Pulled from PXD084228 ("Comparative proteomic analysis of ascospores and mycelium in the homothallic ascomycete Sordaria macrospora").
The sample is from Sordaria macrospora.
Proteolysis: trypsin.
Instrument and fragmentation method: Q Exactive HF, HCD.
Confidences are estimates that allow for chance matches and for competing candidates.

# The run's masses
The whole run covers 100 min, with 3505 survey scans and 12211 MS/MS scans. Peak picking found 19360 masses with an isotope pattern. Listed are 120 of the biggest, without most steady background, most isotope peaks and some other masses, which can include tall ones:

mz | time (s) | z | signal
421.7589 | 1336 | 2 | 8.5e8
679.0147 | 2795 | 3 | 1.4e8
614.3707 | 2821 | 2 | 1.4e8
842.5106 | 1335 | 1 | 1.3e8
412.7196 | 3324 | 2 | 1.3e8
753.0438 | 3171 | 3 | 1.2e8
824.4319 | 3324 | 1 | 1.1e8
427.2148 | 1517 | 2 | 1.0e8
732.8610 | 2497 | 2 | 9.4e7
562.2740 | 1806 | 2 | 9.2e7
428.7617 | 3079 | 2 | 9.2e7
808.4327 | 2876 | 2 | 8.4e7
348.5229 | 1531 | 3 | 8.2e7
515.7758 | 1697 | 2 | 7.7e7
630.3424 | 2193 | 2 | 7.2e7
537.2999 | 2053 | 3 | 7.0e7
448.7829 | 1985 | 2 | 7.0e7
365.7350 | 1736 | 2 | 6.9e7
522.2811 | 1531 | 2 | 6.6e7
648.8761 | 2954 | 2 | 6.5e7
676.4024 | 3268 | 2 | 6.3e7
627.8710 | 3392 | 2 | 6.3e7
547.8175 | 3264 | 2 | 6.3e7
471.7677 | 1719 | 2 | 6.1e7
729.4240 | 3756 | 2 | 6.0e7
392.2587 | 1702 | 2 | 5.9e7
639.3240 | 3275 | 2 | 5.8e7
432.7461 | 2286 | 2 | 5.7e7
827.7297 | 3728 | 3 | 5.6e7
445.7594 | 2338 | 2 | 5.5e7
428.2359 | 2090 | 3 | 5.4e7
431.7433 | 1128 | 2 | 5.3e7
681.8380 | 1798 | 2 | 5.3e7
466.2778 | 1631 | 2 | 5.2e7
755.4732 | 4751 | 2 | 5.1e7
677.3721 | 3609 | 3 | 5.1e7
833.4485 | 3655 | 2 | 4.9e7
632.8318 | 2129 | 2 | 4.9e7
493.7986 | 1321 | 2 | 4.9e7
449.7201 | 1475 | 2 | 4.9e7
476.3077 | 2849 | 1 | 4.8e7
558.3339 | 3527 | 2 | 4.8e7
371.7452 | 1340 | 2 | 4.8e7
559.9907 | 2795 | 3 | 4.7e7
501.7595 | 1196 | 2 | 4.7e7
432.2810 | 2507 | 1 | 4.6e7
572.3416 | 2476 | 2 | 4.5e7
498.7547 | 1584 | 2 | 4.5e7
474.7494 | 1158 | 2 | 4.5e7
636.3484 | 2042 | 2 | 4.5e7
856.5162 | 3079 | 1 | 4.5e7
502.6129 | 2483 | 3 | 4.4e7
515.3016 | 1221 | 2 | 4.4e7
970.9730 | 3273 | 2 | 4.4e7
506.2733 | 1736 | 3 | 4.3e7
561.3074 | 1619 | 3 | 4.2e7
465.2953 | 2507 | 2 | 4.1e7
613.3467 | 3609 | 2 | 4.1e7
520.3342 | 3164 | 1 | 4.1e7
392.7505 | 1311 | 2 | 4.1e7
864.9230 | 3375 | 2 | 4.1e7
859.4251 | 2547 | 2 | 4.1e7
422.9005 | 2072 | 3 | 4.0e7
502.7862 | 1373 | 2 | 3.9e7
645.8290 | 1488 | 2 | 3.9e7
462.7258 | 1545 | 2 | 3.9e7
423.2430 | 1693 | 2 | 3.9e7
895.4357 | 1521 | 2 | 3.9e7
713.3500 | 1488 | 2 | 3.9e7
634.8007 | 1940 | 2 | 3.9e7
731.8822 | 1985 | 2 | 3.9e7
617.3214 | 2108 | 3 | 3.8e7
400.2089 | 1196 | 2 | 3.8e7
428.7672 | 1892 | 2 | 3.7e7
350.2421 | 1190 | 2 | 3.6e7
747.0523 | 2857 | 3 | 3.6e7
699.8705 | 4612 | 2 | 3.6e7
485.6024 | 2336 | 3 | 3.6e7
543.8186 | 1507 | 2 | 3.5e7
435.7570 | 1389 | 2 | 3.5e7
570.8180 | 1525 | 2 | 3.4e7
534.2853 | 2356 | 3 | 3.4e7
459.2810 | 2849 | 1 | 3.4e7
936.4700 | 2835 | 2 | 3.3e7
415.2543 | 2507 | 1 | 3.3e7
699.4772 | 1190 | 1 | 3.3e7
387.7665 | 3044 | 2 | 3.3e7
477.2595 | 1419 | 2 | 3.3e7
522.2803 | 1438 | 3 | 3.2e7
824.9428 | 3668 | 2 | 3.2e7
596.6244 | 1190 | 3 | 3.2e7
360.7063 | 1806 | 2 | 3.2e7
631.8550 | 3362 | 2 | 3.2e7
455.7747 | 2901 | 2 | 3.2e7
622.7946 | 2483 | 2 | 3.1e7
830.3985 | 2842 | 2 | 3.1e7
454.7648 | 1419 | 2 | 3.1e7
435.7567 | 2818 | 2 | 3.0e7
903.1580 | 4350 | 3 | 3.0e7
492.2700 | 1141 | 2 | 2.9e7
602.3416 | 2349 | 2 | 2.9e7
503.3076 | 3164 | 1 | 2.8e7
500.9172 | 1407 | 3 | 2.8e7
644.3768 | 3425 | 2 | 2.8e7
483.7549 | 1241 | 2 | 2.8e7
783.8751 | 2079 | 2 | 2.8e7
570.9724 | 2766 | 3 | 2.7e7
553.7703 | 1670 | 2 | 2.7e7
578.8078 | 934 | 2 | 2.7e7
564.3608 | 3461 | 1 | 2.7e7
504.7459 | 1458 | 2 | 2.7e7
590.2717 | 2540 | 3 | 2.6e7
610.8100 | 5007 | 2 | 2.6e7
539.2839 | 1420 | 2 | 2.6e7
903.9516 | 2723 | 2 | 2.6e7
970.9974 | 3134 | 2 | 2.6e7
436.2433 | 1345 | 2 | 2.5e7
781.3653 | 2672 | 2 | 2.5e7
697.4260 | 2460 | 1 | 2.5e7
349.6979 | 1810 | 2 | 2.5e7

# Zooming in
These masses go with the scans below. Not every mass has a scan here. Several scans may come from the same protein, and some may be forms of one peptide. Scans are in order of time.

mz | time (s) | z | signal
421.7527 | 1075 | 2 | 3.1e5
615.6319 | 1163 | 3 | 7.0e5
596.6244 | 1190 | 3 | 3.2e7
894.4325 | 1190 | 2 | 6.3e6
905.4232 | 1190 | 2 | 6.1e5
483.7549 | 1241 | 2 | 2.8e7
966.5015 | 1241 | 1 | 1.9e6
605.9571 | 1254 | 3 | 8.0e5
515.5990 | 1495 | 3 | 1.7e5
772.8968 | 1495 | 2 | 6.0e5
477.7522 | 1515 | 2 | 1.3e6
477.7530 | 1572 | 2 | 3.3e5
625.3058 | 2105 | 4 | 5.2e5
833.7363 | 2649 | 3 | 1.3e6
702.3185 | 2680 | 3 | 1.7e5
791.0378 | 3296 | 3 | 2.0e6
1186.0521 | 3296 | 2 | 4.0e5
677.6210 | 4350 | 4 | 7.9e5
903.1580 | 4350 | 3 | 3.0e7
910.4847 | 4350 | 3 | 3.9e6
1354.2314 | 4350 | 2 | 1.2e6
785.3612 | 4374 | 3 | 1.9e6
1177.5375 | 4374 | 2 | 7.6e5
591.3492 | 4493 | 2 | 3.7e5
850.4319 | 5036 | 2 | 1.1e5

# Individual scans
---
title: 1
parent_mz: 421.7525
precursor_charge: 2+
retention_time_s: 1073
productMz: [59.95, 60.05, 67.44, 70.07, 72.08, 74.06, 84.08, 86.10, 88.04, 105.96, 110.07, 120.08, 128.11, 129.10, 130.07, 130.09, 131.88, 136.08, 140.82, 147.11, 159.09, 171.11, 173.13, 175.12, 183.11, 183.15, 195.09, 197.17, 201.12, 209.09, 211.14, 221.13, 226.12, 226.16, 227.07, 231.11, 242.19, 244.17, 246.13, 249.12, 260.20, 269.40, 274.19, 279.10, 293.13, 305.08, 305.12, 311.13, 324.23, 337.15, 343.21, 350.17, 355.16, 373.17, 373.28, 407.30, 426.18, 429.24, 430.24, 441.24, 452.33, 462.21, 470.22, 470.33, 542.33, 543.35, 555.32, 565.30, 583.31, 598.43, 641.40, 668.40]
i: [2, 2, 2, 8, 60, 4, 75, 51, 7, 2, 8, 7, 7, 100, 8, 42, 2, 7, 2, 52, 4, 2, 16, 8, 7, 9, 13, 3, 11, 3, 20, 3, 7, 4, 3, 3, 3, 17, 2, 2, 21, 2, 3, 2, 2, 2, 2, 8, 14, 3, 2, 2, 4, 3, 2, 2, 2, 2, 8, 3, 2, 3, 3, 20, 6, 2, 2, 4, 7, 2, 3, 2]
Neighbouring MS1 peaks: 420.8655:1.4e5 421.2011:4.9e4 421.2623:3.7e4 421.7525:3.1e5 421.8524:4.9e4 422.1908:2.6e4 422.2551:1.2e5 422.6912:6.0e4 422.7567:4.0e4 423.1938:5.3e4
Explained peaks: {"147.11": "y(1) +K", "260.20": "y(2) +L", "373.28": "y(3) +L", "470.33": "y(4) +P", "598.43": "y(5) +K", "373.17": "b(3) +(fo)-TDK", "470.22": "b(4) +P", "583.31": "b(5) +L", "129.10": "y(1)-H2O", "130.09": "y(1)-NH3", "242.19": "y(2)-H2O", "452.33": "y(4)-H2O", "227.07": "b(2)-H2O", "355.16": "b(3)-H2O", "565.30": "b(5)-H2O", "555.32": "a(5)", "324.23": "PLL internal", "70.07": "imm(P)", "74.06": "imm(T)", "84.08": "imm(K-NH3)", "86.10": "imm(L/I)", "88.04": "imm(D)"}
Proposed sequence: (fo)-TDKPLLK
Certainty: 90%
Source protein: 60S ribosomal protein L2 (SMACR_08848, A0A8S8ZX45)

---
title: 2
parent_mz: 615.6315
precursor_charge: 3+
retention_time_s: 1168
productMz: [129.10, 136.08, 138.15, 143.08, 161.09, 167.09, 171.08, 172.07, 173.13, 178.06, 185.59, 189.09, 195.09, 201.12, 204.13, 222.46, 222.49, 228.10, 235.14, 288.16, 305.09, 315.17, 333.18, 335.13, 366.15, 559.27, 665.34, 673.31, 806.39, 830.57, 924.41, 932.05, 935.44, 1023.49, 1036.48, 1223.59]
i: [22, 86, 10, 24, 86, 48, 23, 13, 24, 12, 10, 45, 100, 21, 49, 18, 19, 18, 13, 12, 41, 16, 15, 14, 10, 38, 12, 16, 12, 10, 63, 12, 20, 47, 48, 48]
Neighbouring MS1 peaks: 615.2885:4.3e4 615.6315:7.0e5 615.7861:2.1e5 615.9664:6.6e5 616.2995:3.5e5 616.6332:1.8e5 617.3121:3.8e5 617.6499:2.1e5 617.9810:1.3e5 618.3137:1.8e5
Explained peaks: {"204.13": "y(2) +GK", "333.18": "y(3) +E", "167.09": "y(3)(2+)", "559.27": "y(5) +PE", "673.31": "y(6) +N", "924.41": "y(8) +GH(cam)", "1023.49": "y(9) +V", "1223.59": "y(11) +TV", "189.09": "b(2) +TS", "129.10": "y(1)-H2O", "315.17": "y(3)-H2O", "171.08": "b(2)-H2O", "228.10": "b(3)-H2O", "161.09": "a(2)", "172.07": "GN internal", "173.13": "VT-CO internal", "201.12": "VT internal", "335.13": "GNY internal", "136.08": "imm(Y)"}
Proposed sequence: TSGNYVTVVGH(cam)NPEEGK
Certainty: 75%
Source protein: 60S ribosomal protein L2 (SMACR_08848, A0A8S8ZX45), if the peptide is right

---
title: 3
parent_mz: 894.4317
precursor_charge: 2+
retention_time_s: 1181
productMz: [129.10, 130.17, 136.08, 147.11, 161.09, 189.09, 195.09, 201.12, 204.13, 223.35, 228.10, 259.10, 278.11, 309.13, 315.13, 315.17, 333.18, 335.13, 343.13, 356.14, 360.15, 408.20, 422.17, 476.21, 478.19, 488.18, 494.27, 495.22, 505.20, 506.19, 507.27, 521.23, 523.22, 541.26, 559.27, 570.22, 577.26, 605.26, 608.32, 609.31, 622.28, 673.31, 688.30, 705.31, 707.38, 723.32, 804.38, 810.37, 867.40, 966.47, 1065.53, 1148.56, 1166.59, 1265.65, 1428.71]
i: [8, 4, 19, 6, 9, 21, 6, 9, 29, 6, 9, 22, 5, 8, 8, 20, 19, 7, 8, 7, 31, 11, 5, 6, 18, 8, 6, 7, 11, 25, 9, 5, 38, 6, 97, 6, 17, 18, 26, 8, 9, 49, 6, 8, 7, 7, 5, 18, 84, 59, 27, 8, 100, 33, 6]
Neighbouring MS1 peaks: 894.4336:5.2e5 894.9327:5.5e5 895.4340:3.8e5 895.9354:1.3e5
Explained peaks: {"147.11": "y(1) +K", "204.13": "y(2) +G", "333.18": "y(3) +E", "559.27": "y(5) +PE", "673.31": "y(6) +N", "810.37": "y(7) +H", "867.40": "y(8) +G", "966.47": "y(9) +V", "1065.53": "y(10) +V", "1166.59": "y(11) +T", "1265.65": "y(12) +V", "1428.71": "y(13) +Y", "189.09": "b(2) +TS", "360.15": "b(4) +GN", "523.22": "b(5) +Y", "622.28": "b(6) +V", "129.10": "y(1)-H2O", "315.17": "y(3)-H2O", "541.26": "y(5)-H2O", "228.10": "b(3)-H2O", "343.13": "b(4)-NH3", "505.20": "b(5)-H2O", "506.19": "b(5)-NH3", "605.26": "b(6)-NH3", "161.09": "a(2)", "495.22": "a(5)", "195.09": "GH internal", "201.12": "VT internal", "259.10": "SGN internal", "278.11": "NY internal", "309.13": "GHN internal", "335.13": "GNY internal", "356.14": "PEE internal", "408.20": "VGHN internal", "422.17": "SGNY internal", "136.08": "imm(Y)"}
Proposed sequence: TSGNYVTVVGHNPEEGK
Certainty: 99%
Source protein: 60S ribosomal protein L2 (SMACR_08848, A0A8S8ZX45)

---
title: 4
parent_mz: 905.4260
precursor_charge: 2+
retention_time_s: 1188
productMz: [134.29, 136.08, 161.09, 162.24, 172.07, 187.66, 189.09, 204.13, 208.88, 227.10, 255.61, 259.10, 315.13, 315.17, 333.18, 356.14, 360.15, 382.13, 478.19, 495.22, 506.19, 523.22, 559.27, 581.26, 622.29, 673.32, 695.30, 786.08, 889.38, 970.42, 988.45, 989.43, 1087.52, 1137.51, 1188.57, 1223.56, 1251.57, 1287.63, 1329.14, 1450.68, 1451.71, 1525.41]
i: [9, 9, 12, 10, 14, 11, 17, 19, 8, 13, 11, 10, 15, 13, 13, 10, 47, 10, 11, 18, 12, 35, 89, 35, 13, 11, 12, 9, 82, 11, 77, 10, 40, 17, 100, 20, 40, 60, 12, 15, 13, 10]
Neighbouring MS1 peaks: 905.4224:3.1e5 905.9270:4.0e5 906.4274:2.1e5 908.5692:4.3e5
Explained peaks: no ion series assigned
Proposed sequence: not identified

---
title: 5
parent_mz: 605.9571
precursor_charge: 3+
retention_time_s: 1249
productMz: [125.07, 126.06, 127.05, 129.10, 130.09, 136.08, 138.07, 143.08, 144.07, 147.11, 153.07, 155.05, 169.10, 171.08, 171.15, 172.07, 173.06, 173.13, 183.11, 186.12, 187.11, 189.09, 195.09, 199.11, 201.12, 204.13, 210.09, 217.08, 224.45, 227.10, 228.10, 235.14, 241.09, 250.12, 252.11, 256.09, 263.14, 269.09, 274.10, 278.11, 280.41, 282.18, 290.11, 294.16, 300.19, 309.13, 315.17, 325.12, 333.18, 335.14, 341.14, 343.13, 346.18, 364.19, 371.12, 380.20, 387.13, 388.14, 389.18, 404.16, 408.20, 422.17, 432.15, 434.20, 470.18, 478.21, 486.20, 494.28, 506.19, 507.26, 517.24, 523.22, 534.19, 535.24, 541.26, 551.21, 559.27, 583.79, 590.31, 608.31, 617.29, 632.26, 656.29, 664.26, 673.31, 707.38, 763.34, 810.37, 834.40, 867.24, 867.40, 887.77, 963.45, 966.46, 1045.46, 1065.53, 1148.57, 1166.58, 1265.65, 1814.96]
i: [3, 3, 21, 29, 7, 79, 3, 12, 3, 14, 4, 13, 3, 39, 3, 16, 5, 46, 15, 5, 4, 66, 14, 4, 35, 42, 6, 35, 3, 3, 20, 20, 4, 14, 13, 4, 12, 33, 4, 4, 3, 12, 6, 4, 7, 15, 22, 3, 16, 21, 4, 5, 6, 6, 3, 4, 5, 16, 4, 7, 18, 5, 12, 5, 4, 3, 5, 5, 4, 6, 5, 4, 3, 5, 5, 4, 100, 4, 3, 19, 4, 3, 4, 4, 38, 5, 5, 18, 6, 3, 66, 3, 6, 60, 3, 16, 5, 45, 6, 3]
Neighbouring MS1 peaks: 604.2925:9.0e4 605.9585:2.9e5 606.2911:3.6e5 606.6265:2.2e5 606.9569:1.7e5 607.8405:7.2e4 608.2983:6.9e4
Against scan 3, the neutral mass is about 28.00 Da heavier. The peaks in common include that scan's y(5), y(6), y(7), y(8), y(9), y(10), y(11) and y(12). Shifted by that mass: scan 3's b(2) to 217.08, b(4) to 388.14, b(5) to 551.21.
Explained peaks: {"147.11": "y(1) +K", "204.13": "y(2) +G", "333.18": "y(3) +E", "559.27": "y(5) +PE", "673.31": "y(6) +N", "810.37": "y(7) +H", "867.40": "y(8) +G", "434.20": "y(8)(2+)", "966.46": "y(9) +V", "1065.53": "y(10) +V", "1166.58": "y(11) +T", "583.79": "y(11)(2+)", "1265.65": "y(12) +V", "217.08": "b(2) +(fo)-TS", "274.10": "b(3) +G", "388.14": "b(4) +N", "551.21": "b(5) +Y", "129.10": "y(1)-H2O", "130.09": "y(1)-NH3", "186.12": "y(2)-H2O", "187.11": "y(2)-NH3", "315.17": "y(3)-H2O", "541.26": "y(5)-H2O", "656.29": "y(6)-NH3", "1148.57": "y(11)-H2O", "256.09": "b(3)-H2O", "371.12": "b(4)-NH3", "534.19": "b(5)-NH3", "189.09": "a(2)", "172.07": "GN internal", "173.13": "VT-CO internal", "183.11": "VT-H2O internal", "195.09": "GH internal", "199.11": "PE-CO internal", "201.12": "VT internal", "227.10": "PE internal", "235.14": "YV-CO internal", "250.12": "NY-CO internal", "252.11": "HN internal", "263.14": "YV internal", "278.11": "NY internal", "282.18": "VTV-H2O internal", "294.16": "VGH internal", "300.19": "VTV internal", "309.13": "GHN internal", "335.14": "GNY internal", "341.14": "NPE internal", "346.18": "YVT-H2O internal", "364.19": "YVT internal", "408.20": "VGHN internal", "422.17": "SGNY internal", "478.21": "HNPE internal", "136.08": "imm(Y)"}
Proposed sequence: (fo)-TSGNYVTVVGHNPEEGK
Certainty: 55%
Next best: TS(fo)GNYVTVVGHNPEEGK 25%; T(fo)SGNYVTVVGHNPEEGK 5%
Source protein: 60S ribosomal protein L2 (SMACR_08848, A0A8S8ZX45)

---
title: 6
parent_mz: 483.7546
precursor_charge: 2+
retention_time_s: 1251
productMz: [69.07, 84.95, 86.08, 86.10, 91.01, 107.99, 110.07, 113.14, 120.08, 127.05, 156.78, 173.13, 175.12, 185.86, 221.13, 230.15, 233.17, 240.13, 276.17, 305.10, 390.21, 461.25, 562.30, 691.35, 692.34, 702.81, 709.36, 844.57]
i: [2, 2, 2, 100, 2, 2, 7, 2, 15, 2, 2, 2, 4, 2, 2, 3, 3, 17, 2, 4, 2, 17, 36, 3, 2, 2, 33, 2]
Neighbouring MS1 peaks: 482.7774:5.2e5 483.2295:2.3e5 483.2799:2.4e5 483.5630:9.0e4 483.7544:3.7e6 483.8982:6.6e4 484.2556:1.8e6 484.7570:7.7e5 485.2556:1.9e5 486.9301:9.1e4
Explained peaks: {"175.12": "y(1) +R", "276.17": "y(2) +T", "390.21": "y(3) +N", "461.25": "y(4) +A", "562.30": "y(5) +T", "709.36": "y(6) +F", "691.35": "b(7)", "692.34": "y(6)-NH3", "127.05": "b(2)-H2O", "240.13": "b(3)-H2O", "230.15": "a(3)", "86.10": "imm(L/I)", "120.08": "imm(F)"}
Proposed sequence: GSIFTANTR
Certainty: 99%
Source protein: 60S ribosomal protein L2 (SMACR_08848, A0A8S8ZX45)

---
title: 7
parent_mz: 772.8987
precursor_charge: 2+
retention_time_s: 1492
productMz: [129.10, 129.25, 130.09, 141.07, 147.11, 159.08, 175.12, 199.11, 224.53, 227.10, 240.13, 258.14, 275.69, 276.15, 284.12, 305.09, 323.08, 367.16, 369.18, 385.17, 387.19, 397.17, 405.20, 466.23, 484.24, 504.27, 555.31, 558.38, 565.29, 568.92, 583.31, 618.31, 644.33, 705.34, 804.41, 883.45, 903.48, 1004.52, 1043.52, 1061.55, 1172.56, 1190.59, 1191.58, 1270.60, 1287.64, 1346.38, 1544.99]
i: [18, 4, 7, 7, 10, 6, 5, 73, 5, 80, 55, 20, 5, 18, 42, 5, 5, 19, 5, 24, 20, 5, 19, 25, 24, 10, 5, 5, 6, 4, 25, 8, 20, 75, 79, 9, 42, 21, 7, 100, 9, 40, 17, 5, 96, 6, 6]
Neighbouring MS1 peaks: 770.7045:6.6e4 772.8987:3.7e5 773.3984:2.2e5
Explained peaks: {"147.11": "y(1) +K", "276.15": "y(2) +E", "405.20": "y(3) +E", "504.27": "y(4) +V", "618.31": "y(5) +N", "705.34": "y(6) +S", "804.41": "y(7) +V", "903.48": "y(8) +V", "1004.52": "y(9) +T", "1061.55": "y(10) +G", "1190.59": "y(11) +E", "1287.64": "y(12) +P", "644.33": "y(12)(2+)", "159.08": "b(2) +AS", "258.14": "b(3) +V", "484.24": "b(5) +PE", "129.10": "y(1)-H2O", "130.09": "y(1)-NH3", "387.19": "y(3)-H2O", "141.07": "b(2)-H2O", "240.13": "b(3)-H2O", "466.23": "b(5)-H2O", "199.11": "PE-CO internal", "227.10": "PE internal", "284.12": "PEG internal", "385.17": "PEGT internal", "583.31": "PEGTVV internal"}
Proposed sequence: ASVPEGTVVSNVEEK
Certainty: 99%
Source protein: 60S ribosomal protein L2 (SMACR_08848, A0A8S8ZX45)

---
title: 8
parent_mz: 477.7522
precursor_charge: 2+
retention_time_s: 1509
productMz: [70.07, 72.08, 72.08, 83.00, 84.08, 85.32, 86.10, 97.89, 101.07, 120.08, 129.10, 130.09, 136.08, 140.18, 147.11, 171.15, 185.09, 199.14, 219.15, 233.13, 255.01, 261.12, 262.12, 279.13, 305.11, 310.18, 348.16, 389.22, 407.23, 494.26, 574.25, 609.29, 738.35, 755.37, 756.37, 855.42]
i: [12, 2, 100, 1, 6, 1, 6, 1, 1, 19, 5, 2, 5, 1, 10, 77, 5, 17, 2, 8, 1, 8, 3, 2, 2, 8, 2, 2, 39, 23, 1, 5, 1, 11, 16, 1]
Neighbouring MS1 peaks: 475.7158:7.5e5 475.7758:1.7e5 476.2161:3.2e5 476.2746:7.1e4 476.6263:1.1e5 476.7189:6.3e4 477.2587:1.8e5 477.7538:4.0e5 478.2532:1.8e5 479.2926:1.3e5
Explained peaks: {"147.11": "y(1) +K", "310.18": "y(2) +Y", "407.23": "y(3) +P", "494.26": "y(4) +S", "609.29": "y(5) +N(deam)", "855.42": "y(7) +VF", "199.14": "b(2) +VV", "129.10": "y(1)-H2O", "130.09": "y(1)-NH3", "389.22": "y(3)-H2O", "738.35": "y(6)-H2O", "171.15": "a(2)", "185.09": "SP internal", "233.13": "PY-CO internal", "261.12": "PY internal", "348.16": "SPY internal", "70.07": "imm(P)", "72.08": "imm(V)", "84.08": "imm(K-NH3)", "120.08": "imm(F)", "136.08": "imm(Y)"}
Proposed sequence: VVFN(deam)SPYK
Certainty: 99%
Source protein: 60S ribosomal protein L2 (SMACR_08848, A0A8S8ZX45)

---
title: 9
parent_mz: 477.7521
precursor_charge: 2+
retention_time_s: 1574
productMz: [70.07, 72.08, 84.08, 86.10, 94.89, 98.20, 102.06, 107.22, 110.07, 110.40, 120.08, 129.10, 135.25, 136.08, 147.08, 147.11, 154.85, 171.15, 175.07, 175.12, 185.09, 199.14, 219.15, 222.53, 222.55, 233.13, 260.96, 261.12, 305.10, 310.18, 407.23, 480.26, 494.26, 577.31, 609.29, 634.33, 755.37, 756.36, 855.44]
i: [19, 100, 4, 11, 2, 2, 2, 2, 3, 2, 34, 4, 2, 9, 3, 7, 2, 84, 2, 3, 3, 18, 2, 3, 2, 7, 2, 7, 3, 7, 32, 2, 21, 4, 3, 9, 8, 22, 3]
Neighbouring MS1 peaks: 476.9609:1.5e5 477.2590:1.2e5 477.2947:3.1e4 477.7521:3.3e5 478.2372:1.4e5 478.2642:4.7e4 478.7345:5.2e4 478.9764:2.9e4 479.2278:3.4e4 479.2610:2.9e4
Same precursor as scan 8. Shared peaks include that scan's b(2), y(1), y(2), y(3), y(4), y(5) and y(7).
Explained peaks: {"147.11": "y(1) +K", "310.18": "y(2) +Y", "407.23": "y(3) +P", "494.26": "y(4) +S", "609.29": "y(5) +N(deam)", "756.36": "y(6) +F", "855.44": "y(7) +V", "199.14": "b(2) +VV", "129.10": "y(1)-H2O", "171.15": "a(2)", "185.09": "SP internal", "233.13": "PY-CO internal", "261.12": "PY internal", "70.07": "imm(P)", "72.08": "imm(V)", "84.08": "imm(K-NH3)", "120.08": "imm(F)", "136.08": "imm(Y)"}
Proposed sequence: VVFN(deam)SPYK
Certainty: 99%
Source protein: 60S ribosomal protein L2 (SMACR_08848, A0A8S8ZX45)

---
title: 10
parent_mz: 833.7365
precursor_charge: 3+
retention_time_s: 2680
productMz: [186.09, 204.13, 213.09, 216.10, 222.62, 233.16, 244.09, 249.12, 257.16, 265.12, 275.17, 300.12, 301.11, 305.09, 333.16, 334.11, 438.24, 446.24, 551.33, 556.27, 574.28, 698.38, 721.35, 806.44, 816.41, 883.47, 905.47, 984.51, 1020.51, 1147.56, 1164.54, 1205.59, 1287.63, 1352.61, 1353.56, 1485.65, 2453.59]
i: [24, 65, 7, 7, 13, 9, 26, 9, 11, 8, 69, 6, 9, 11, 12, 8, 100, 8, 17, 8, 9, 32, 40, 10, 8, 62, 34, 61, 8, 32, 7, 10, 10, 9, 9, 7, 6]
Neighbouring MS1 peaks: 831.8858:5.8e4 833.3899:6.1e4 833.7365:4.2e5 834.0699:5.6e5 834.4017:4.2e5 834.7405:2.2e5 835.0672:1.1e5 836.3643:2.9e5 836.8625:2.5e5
Explained peaks: {"204.13": "y(2) +GK", "275.17": "y(3) +A", "438.24": "y(4) +Y", "551.33": "y(5) +I", "698.38": "y(6) +F", "883.47": "y(8) +GQ", "984.51": "y(9) +T", "1147.56": "y(10) +Y", "257.16": "b(2) +KQ", "574.28": "b(5) +SET", "721.35": "b(6) +F", "905.47": "b(8) +IA", "1205.59": "b(11) +NEG", "1352.61": "b(12) +M(ox)", "1287.63": "y(12)-CH4SO", "556.27": "b(5)-H2O", "816.41": "b(7)-H2O", "186.09": "AN internal", "216.10": "QS internal", "244.09": "NE internal", "249.12": "TF internal", "265.12": "YT internal", "301.11": "NEG internal", "333.16": "GQF internal", "334.11": "EGM(ox) internal", "446.24": "FIAN internal"}
Proposed sequence: KQSETFIANEGM(ox)YTGQFIYAGK
Certainty: 99%
Source protein: 60S ribosomal protein L2 (SMACR_08848, A0A8S8ZX45)

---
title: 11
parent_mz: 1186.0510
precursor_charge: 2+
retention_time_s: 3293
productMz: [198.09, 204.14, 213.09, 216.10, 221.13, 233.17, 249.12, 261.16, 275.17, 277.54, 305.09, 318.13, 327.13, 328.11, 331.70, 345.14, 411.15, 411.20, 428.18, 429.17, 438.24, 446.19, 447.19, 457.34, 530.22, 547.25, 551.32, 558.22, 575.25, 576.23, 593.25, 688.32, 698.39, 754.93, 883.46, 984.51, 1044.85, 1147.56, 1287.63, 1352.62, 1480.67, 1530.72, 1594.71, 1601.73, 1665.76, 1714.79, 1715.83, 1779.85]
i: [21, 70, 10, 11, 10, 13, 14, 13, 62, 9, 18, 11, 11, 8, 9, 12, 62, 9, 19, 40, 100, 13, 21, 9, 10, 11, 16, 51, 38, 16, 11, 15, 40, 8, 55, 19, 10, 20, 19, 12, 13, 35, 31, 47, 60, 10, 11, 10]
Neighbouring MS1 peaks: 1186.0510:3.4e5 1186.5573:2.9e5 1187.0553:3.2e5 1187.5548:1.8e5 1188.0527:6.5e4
Relative to scan 10, the neutral mass is about 128.10 Da lighter. Recurring here: scan 10's y(2), y(3), y(4), y(5), y(6), y(8), y(9) and y(10). Shifted by that mass: that scan's b(5) to 446.19 (b(4) here), b(6) to 593.25 (b(5) here).
Explained peaks: {"204.14": "y(2) +GK", "275.17": "y(3) +A", "438.24": "y(4) +Y", "551.32": "y(5) +I", "698.39": "y(6) +F", "883.46": "y(8) +GQ", "984.51": "y(9) +T", "1147.56": "y(10) +Y", "1480.67": "y(13) +EGM(ox)", "1594.71": "y(14) +N", "1665.76": "y(15) +A", "216.10": "b(2) +QS", "345.14": "b(3) +E", "446.19": "b(4) +T", "593.25": "b(5) +F", "1530.72": "y(14)-CH4SO", "198.09": "b(2)-H2O", "327.13": "b(3)-H2O", "328.11": "b(3)-NH3", "428.18": "b(4)-H2O", "429.17": "b(4)-NH3", "575.25": "b(5)-H2O", "576.23": "b(5)-NH3", "688.32": "b(6)-H2O", "221.13": "TF-CO internal", "233.17": "FI-CO internal", "249.12": "TF internal", "261.16": "FI internal", "318.13": "SET internal"}
Proposed sequence: QSETFIANEGM(ox)YTGQFIYAGK
Certainty: 99%
Source protein: 60S ribosomal protein L2 (SMACR_08848, A0A8S8ZX45)

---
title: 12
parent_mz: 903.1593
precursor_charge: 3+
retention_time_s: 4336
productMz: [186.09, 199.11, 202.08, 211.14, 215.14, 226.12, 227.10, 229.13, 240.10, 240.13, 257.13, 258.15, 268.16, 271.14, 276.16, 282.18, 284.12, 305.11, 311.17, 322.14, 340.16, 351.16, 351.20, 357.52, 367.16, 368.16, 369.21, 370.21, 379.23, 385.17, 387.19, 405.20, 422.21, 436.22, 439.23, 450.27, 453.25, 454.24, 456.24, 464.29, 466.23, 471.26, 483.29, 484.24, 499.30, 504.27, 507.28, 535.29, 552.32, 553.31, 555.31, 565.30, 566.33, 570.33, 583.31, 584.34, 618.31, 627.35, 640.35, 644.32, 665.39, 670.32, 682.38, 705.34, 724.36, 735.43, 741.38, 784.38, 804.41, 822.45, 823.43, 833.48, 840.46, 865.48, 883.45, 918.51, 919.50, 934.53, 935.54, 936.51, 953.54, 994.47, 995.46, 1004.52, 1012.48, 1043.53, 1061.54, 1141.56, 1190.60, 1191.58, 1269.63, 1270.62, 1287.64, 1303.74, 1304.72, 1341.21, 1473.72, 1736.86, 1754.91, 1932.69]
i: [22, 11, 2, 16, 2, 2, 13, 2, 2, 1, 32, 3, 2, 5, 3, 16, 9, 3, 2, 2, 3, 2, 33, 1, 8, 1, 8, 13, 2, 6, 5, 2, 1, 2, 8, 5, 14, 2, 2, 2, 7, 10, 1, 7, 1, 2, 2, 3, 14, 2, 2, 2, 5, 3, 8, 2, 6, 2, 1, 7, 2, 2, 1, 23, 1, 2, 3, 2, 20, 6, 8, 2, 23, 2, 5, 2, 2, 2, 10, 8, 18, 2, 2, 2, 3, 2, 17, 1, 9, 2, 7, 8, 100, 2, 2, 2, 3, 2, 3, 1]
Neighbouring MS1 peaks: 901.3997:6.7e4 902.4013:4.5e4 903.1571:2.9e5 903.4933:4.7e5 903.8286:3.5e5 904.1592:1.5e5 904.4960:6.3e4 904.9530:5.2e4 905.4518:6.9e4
Against scan 7, the neutral mass is about 1162.67 Da heavier. Recurring here: scan 7's y(5), y(6), y(7), y(9), y(10), y(11), y(12) and y(12)(2+).
Explained peaks: {"276.16": "y(2) +EK", "405.20": "y(3) +E", "504.27": "y(4) +V", "618.31": "y(5) +N", "705.34": "y(6) +S", "804.41": "y(7) +V", "1004.52": "y(9) +TV", "1061.54": "y(10) +G", "1190.60": "y(11) +E", "1287.64": "y(12) +P", "644.32": "y(12)(2+)", "1473.72": "y(14) +SV", "1754.91": "y(17) +PLA", "186.09": "b(2) +NA", "257.13": "b(3) +A", "370.21": "b(4) +L", "471.26": "b(5) +T", "570.33": "b(6) +V", "627.35": "b(7) +G", "741.38": "b(8) +N", "840.46": "b(9) +V", "953.54": "b(10) +L", "258.15": "y(2)-H2O", "387.19": "y(3)-H2O", "1043.53": "y(10)-H2O", "1269.63": "y(12)-H2O", "1270.62": "y(12)-NH3", "240.10": "b(3)-NH3", "453.25": "b(5)-H2O", "454.24": "b(5)-NH3", "552.32": "b(6)-H2O", "724.36": "b(8)-NH3", "822.45": "b(9)-H2O", "823.43": "b(9)-NH3", "935.54": "b(10)-H2O", "936.51": "b(10)-NH3", "1303.74": "b(14)-H2O", "1304.72": "b(14)-NH3", "229.13": "a(3)", "199.11": "PE-CO internal", "202.08": "SN internal", "211.14": "LP internal", "215.14": "LT internal", "227.10": "PE internal", "271.14": "VGN internal", "282.18": "PLA internal", "284.12": "PEG internal", "369.21": "PLAS internal", "385.17": "PEGT internal", "484.24": "PEGTV internal", "583.31": "PEGTVV internal"}
Proposed sequence: NAALTVGNVLPLASVPEGTVVSNVEEK
Certainty: 99%
Source protein: 60S ribosomal protein L2 (SMACR_08848, A0A8S8ZX45)

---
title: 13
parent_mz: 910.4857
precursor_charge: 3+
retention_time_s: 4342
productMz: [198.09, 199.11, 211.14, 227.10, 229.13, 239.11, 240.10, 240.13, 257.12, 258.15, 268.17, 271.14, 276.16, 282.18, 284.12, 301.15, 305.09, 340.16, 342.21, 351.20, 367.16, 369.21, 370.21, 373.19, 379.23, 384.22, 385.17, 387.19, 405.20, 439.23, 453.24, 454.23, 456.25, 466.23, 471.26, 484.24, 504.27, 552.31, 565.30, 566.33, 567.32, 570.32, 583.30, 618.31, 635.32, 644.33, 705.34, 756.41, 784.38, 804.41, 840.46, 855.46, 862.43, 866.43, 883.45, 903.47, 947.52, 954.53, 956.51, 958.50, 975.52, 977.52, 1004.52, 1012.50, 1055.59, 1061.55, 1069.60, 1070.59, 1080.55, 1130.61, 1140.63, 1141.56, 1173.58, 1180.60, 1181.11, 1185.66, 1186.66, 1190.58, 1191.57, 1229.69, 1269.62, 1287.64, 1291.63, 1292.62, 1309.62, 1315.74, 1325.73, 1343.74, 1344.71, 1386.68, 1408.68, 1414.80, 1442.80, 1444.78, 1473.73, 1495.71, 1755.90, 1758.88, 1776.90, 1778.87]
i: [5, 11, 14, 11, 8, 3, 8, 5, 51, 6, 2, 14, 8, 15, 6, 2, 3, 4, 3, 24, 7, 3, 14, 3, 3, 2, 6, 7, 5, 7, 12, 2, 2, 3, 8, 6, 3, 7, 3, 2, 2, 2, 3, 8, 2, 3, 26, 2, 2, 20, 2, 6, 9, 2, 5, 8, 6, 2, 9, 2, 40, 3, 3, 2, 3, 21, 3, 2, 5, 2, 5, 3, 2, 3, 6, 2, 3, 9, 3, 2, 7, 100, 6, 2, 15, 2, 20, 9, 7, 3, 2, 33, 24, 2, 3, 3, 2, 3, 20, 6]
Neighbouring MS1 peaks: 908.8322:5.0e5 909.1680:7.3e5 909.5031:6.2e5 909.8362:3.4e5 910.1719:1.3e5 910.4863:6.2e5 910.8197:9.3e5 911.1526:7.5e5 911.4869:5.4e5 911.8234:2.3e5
Explained peaks: no ion series assigned
Proposed sequence: unassigned

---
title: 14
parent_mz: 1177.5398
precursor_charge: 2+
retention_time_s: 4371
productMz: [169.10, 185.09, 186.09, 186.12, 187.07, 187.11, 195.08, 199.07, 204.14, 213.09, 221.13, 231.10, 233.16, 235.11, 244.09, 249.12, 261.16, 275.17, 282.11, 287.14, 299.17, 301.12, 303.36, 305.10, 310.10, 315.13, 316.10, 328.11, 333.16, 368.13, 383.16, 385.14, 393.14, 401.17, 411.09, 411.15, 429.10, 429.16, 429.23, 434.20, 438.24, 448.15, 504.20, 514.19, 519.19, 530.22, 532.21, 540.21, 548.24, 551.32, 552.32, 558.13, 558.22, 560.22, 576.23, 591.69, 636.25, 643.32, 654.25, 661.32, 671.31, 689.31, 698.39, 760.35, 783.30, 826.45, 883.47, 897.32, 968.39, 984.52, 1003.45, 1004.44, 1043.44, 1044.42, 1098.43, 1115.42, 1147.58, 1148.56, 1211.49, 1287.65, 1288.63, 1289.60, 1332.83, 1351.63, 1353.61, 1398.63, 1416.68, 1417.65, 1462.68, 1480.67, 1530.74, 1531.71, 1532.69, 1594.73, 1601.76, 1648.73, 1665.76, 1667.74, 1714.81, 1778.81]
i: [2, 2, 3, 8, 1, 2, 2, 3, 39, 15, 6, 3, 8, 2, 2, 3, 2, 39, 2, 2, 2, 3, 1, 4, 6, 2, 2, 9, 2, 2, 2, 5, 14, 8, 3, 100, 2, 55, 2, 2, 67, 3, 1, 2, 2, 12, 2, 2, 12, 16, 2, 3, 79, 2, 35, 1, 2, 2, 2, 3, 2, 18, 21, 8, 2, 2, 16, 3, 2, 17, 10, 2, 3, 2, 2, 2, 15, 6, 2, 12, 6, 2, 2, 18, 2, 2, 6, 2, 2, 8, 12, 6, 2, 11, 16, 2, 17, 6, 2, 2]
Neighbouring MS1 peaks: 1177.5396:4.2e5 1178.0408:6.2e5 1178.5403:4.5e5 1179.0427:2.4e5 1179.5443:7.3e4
Against scan 11, the neutral mass is about 17.02 Da lighter. Recurring here: that scan's y(5), y(6), y(8), y(9), y(10), y(13), y(14) and y(15). Moved by the same mass: that scan's b(2) to 199.07, b(3) to 328.11, b(4) to 429.16, b(5) to 576.23.
Explained peaks: {"204.14": "y(2) +GK", "275.17": "y(3) +A", "438.24": "y(4) +Y", "551.32": "y(5) +I", "698.39": "y(6) +F", "826.45": "y(7) +Q", "883.47": "y(8) +G", "984.52": "y(9) +T", "1147.58": "y(10) +Y", "1351.63": "y(12) +GM(ox)", "1480.67": "y(13) +E", "1594.73": "y(14) +N", "1665.76": "y(15) +A", "1778.81": "y(16) +I", "199.07": "b(2) +(pyro)-QS", "328.11": "b(3) +E", "429.16": "b(4) +T", "576.23": "b(5) +F", "689.31": "b(6) +I", "760.35": "b(7) +A", "1003.45": "b(9) +NE", "186.12": "y(2)-H2O", "187.11": "y(2)-NH3", "1416.68": "y(13)-CH4SO", "1462.68": "y(13)-H2O", "1601.76": "y(15)-CH4SO", "1648.73": "y(15)-NH3", "310.10": "b(3)-H2O", "411.15": "b(4)-H2O", "558.22": "b(5)-H2O", "671.31": "b(6)-H2O", "1043.44": "b(10)-NH3", "401.17": "a(4)", "548.24": "a(5)", "661.32": "a(6)", "186.09": "AN internal", "187.07": "EG internal", "213.09": "ET-H2O internal", "221.13": "TF-CO internal", "231.10": "ET internal", "233.16": "FI-CO internal", "235.11": "YA internal", "244.09": "NE internal", "249.12": "TF internal", "261.16": "FI internal", "287.14": "TGQ internal", "299.17": "IAN internal", "301.12": "NEG internal", "315.13": "ANE internal", "333.16": "GQF internal", "368.13": "GM(ox)Y internal", "434.20": "TGQF internal", "448.15": "NEGM(ox) internal"}
Proposed sequence: (pyro)-QSETFIANEGM(ox)YTGQFIYAGK
Certainty: 99%
Source protein: 60S ribosomal protein L2 (SMACR_08848, A0A8S8ZX45)

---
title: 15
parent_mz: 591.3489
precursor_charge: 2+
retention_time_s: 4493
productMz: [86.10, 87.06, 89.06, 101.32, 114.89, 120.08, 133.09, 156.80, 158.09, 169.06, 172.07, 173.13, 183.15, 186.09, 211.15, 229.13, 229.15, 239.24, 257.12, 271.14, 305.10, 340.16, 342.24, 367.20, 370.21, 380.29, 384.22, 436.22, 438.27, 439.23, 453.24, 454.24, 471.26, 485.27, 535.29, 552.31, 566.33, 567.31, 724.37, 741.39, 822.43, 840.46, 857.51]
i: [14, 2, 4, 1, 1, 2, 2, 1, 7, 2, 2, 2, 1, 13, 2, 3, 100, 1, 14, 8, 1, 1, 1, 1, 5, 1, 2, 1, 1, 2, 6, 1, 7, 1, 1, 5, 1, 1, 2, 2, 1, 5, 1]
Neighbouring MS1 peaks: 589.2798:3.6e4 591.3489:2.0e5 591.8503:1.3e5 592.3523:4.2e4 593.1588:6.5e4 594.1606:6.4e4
Against scan 12, the neutral mass is about 1525.77 Da lighter. Recurring here: that scan's b(2), b(3), b(4), b(5), b(8) and b(9).
Explained peaks: {"229.15": "y(2) +PL", "342.24": "y(3) +L", "186.09": "b(2) +NA", "257.12": "b(3) +A", "370.21": "b(4) +L", "471.26": "b(5) +T", "741.39": "b(8) +VGN", "840.46": "b(9) +V", "211.15": "y(2)-H2O", "169.06": "b(2)-NH3", "453.24": "b(5)-H2O", "454.24": "b(5)-NH3", "552.31": "b(6)-H2O", "724.37": "b(8)-NH3", "87.06": "a(1)", "158.09": "a(2)", "229.13": "a(3)", "172.07": "GN internal", "271.14": "VGN internal", "384.22": "GNVL internal", "86.10": "imm(L/I)"}
Proposed sequence: NAALTVGNVLPL
Certainty: 99%
Source protein: 60S ribosomal protein L2 (SMACR_08848, A0A8S8ZX45)

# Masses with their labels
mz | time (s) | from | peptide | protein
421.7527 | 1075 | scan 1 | (fo)-TDKPLLK | 60S ribosomal protein L2 (A0A8S8ZX45)
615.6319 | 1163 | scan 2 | TSGNYVTVVGH(cam)NPEEGK (uncertain) | 60S ribosomal protein L2 (A0A8S8ZX45), if the peptide is right
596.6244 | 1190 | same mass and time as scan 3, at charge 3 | TSGNYVTVVGHNPEEGK | 60S ribosomal protein L2 (A0A8S8ZX45)
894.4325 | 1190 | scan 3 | TSGNYVTVVGHNPEEGK | 60S ribosomal protein L2 (A0A8S8ZX45)
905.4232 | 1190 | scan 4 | not assigned | -
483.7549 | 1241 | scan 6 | GSIFTANTR | 60S ribosomal protein L2 (A0A8S8ZX45)
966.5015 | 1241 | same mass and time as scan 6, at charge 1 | GSIFTANTR | 60S ribosomal protein L2 (A0A8S8ZX45)
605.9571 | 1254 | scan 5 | (fo)-TSGNYVTVVGHNPEEGK (site uncertain) | 60S ribosomal protein L2 (A0A8S8ZX45)
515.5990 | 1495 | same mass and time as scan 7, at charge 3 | ASVPEGTVVSNVEEK | 60S ribosomal protein L2 (A0A8S8ZX45)
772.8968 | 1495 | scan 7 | ASVPEGTVVSNVEEK | 60S ribosomal protein L2 (A0A8S8ZX45)
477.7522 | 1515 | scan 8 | VVFN(deam)SPYK | 60S ribosomal protein L2 (A0A8S8ZX45)
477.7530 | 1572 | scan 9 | VVFN(deam)SPYK | 60S ribosomal protein L2 (A0A8S8ZX45)
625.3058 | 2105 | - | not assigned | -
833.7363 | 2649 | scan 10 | KQSETFIANEGM(ox)YTGQFIYAGK | 60S ribosomal protein L2 (A0A8S8ZX45)
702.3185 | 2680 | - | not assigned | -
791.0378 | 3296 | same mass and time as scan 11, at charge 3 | QSETFIANEGM(ox)YTGQFIYAGK | 60S ribosomal protein L2 (A0A8S8ZX45)
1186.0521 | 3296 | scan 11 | QSETFIANEGM(ox)YTGQFIYAGK | 60S ribosomal protein L2 (A0A8S8ZX45)
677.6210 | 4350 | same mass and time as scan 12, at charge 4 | NAALTVGNVLPLASVPEGTVVSNVEEK | 60S ribosomal protein L2 (A0A8S8ZX45)
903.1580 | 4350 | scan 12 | NAALTVGNVLPLASVPEGTVVSNVEEK | 60S ribosomal protein L2 (A0A8S8ZX45)
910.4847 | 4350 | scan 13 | not assigned | -
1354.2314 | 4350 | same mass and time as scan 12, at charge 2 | NAALTVGNVLPLASVPEGTVVSNVEEK | 60S ribosomal protein L2 (A0A8S8ZX45)
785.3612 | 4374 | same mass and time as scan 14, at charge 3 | (pyro)-QSETFIANEGM(ox)YTGQFIYAGK | 60S ribosomal protein L2 (A0A8S8ZX45)
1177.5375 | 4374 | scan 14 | (pyro)-QSETFIANEGM(ox)YTGQFIYAGK | 60S ribosomal protein L2 (A0A8S8ZX45)
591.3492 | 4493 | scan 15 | NAALTVGNVLPL | 60S ribosomal protein L2 (A0A8S8ZX45)
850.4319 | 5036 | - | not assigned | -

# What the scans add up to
- Scans 1, 3, 5, 6, 7, 8, 9, 10, 11, 12, 14 and 15: 9 peptides of 60S ribosomal protein L2 (SMACR_08848, A0A8S8ZX45). These scans cover residues 13-21, 61-68, 71-119, 129-145 and 175-181 of its 254 residues. Scan 2 may belong here too.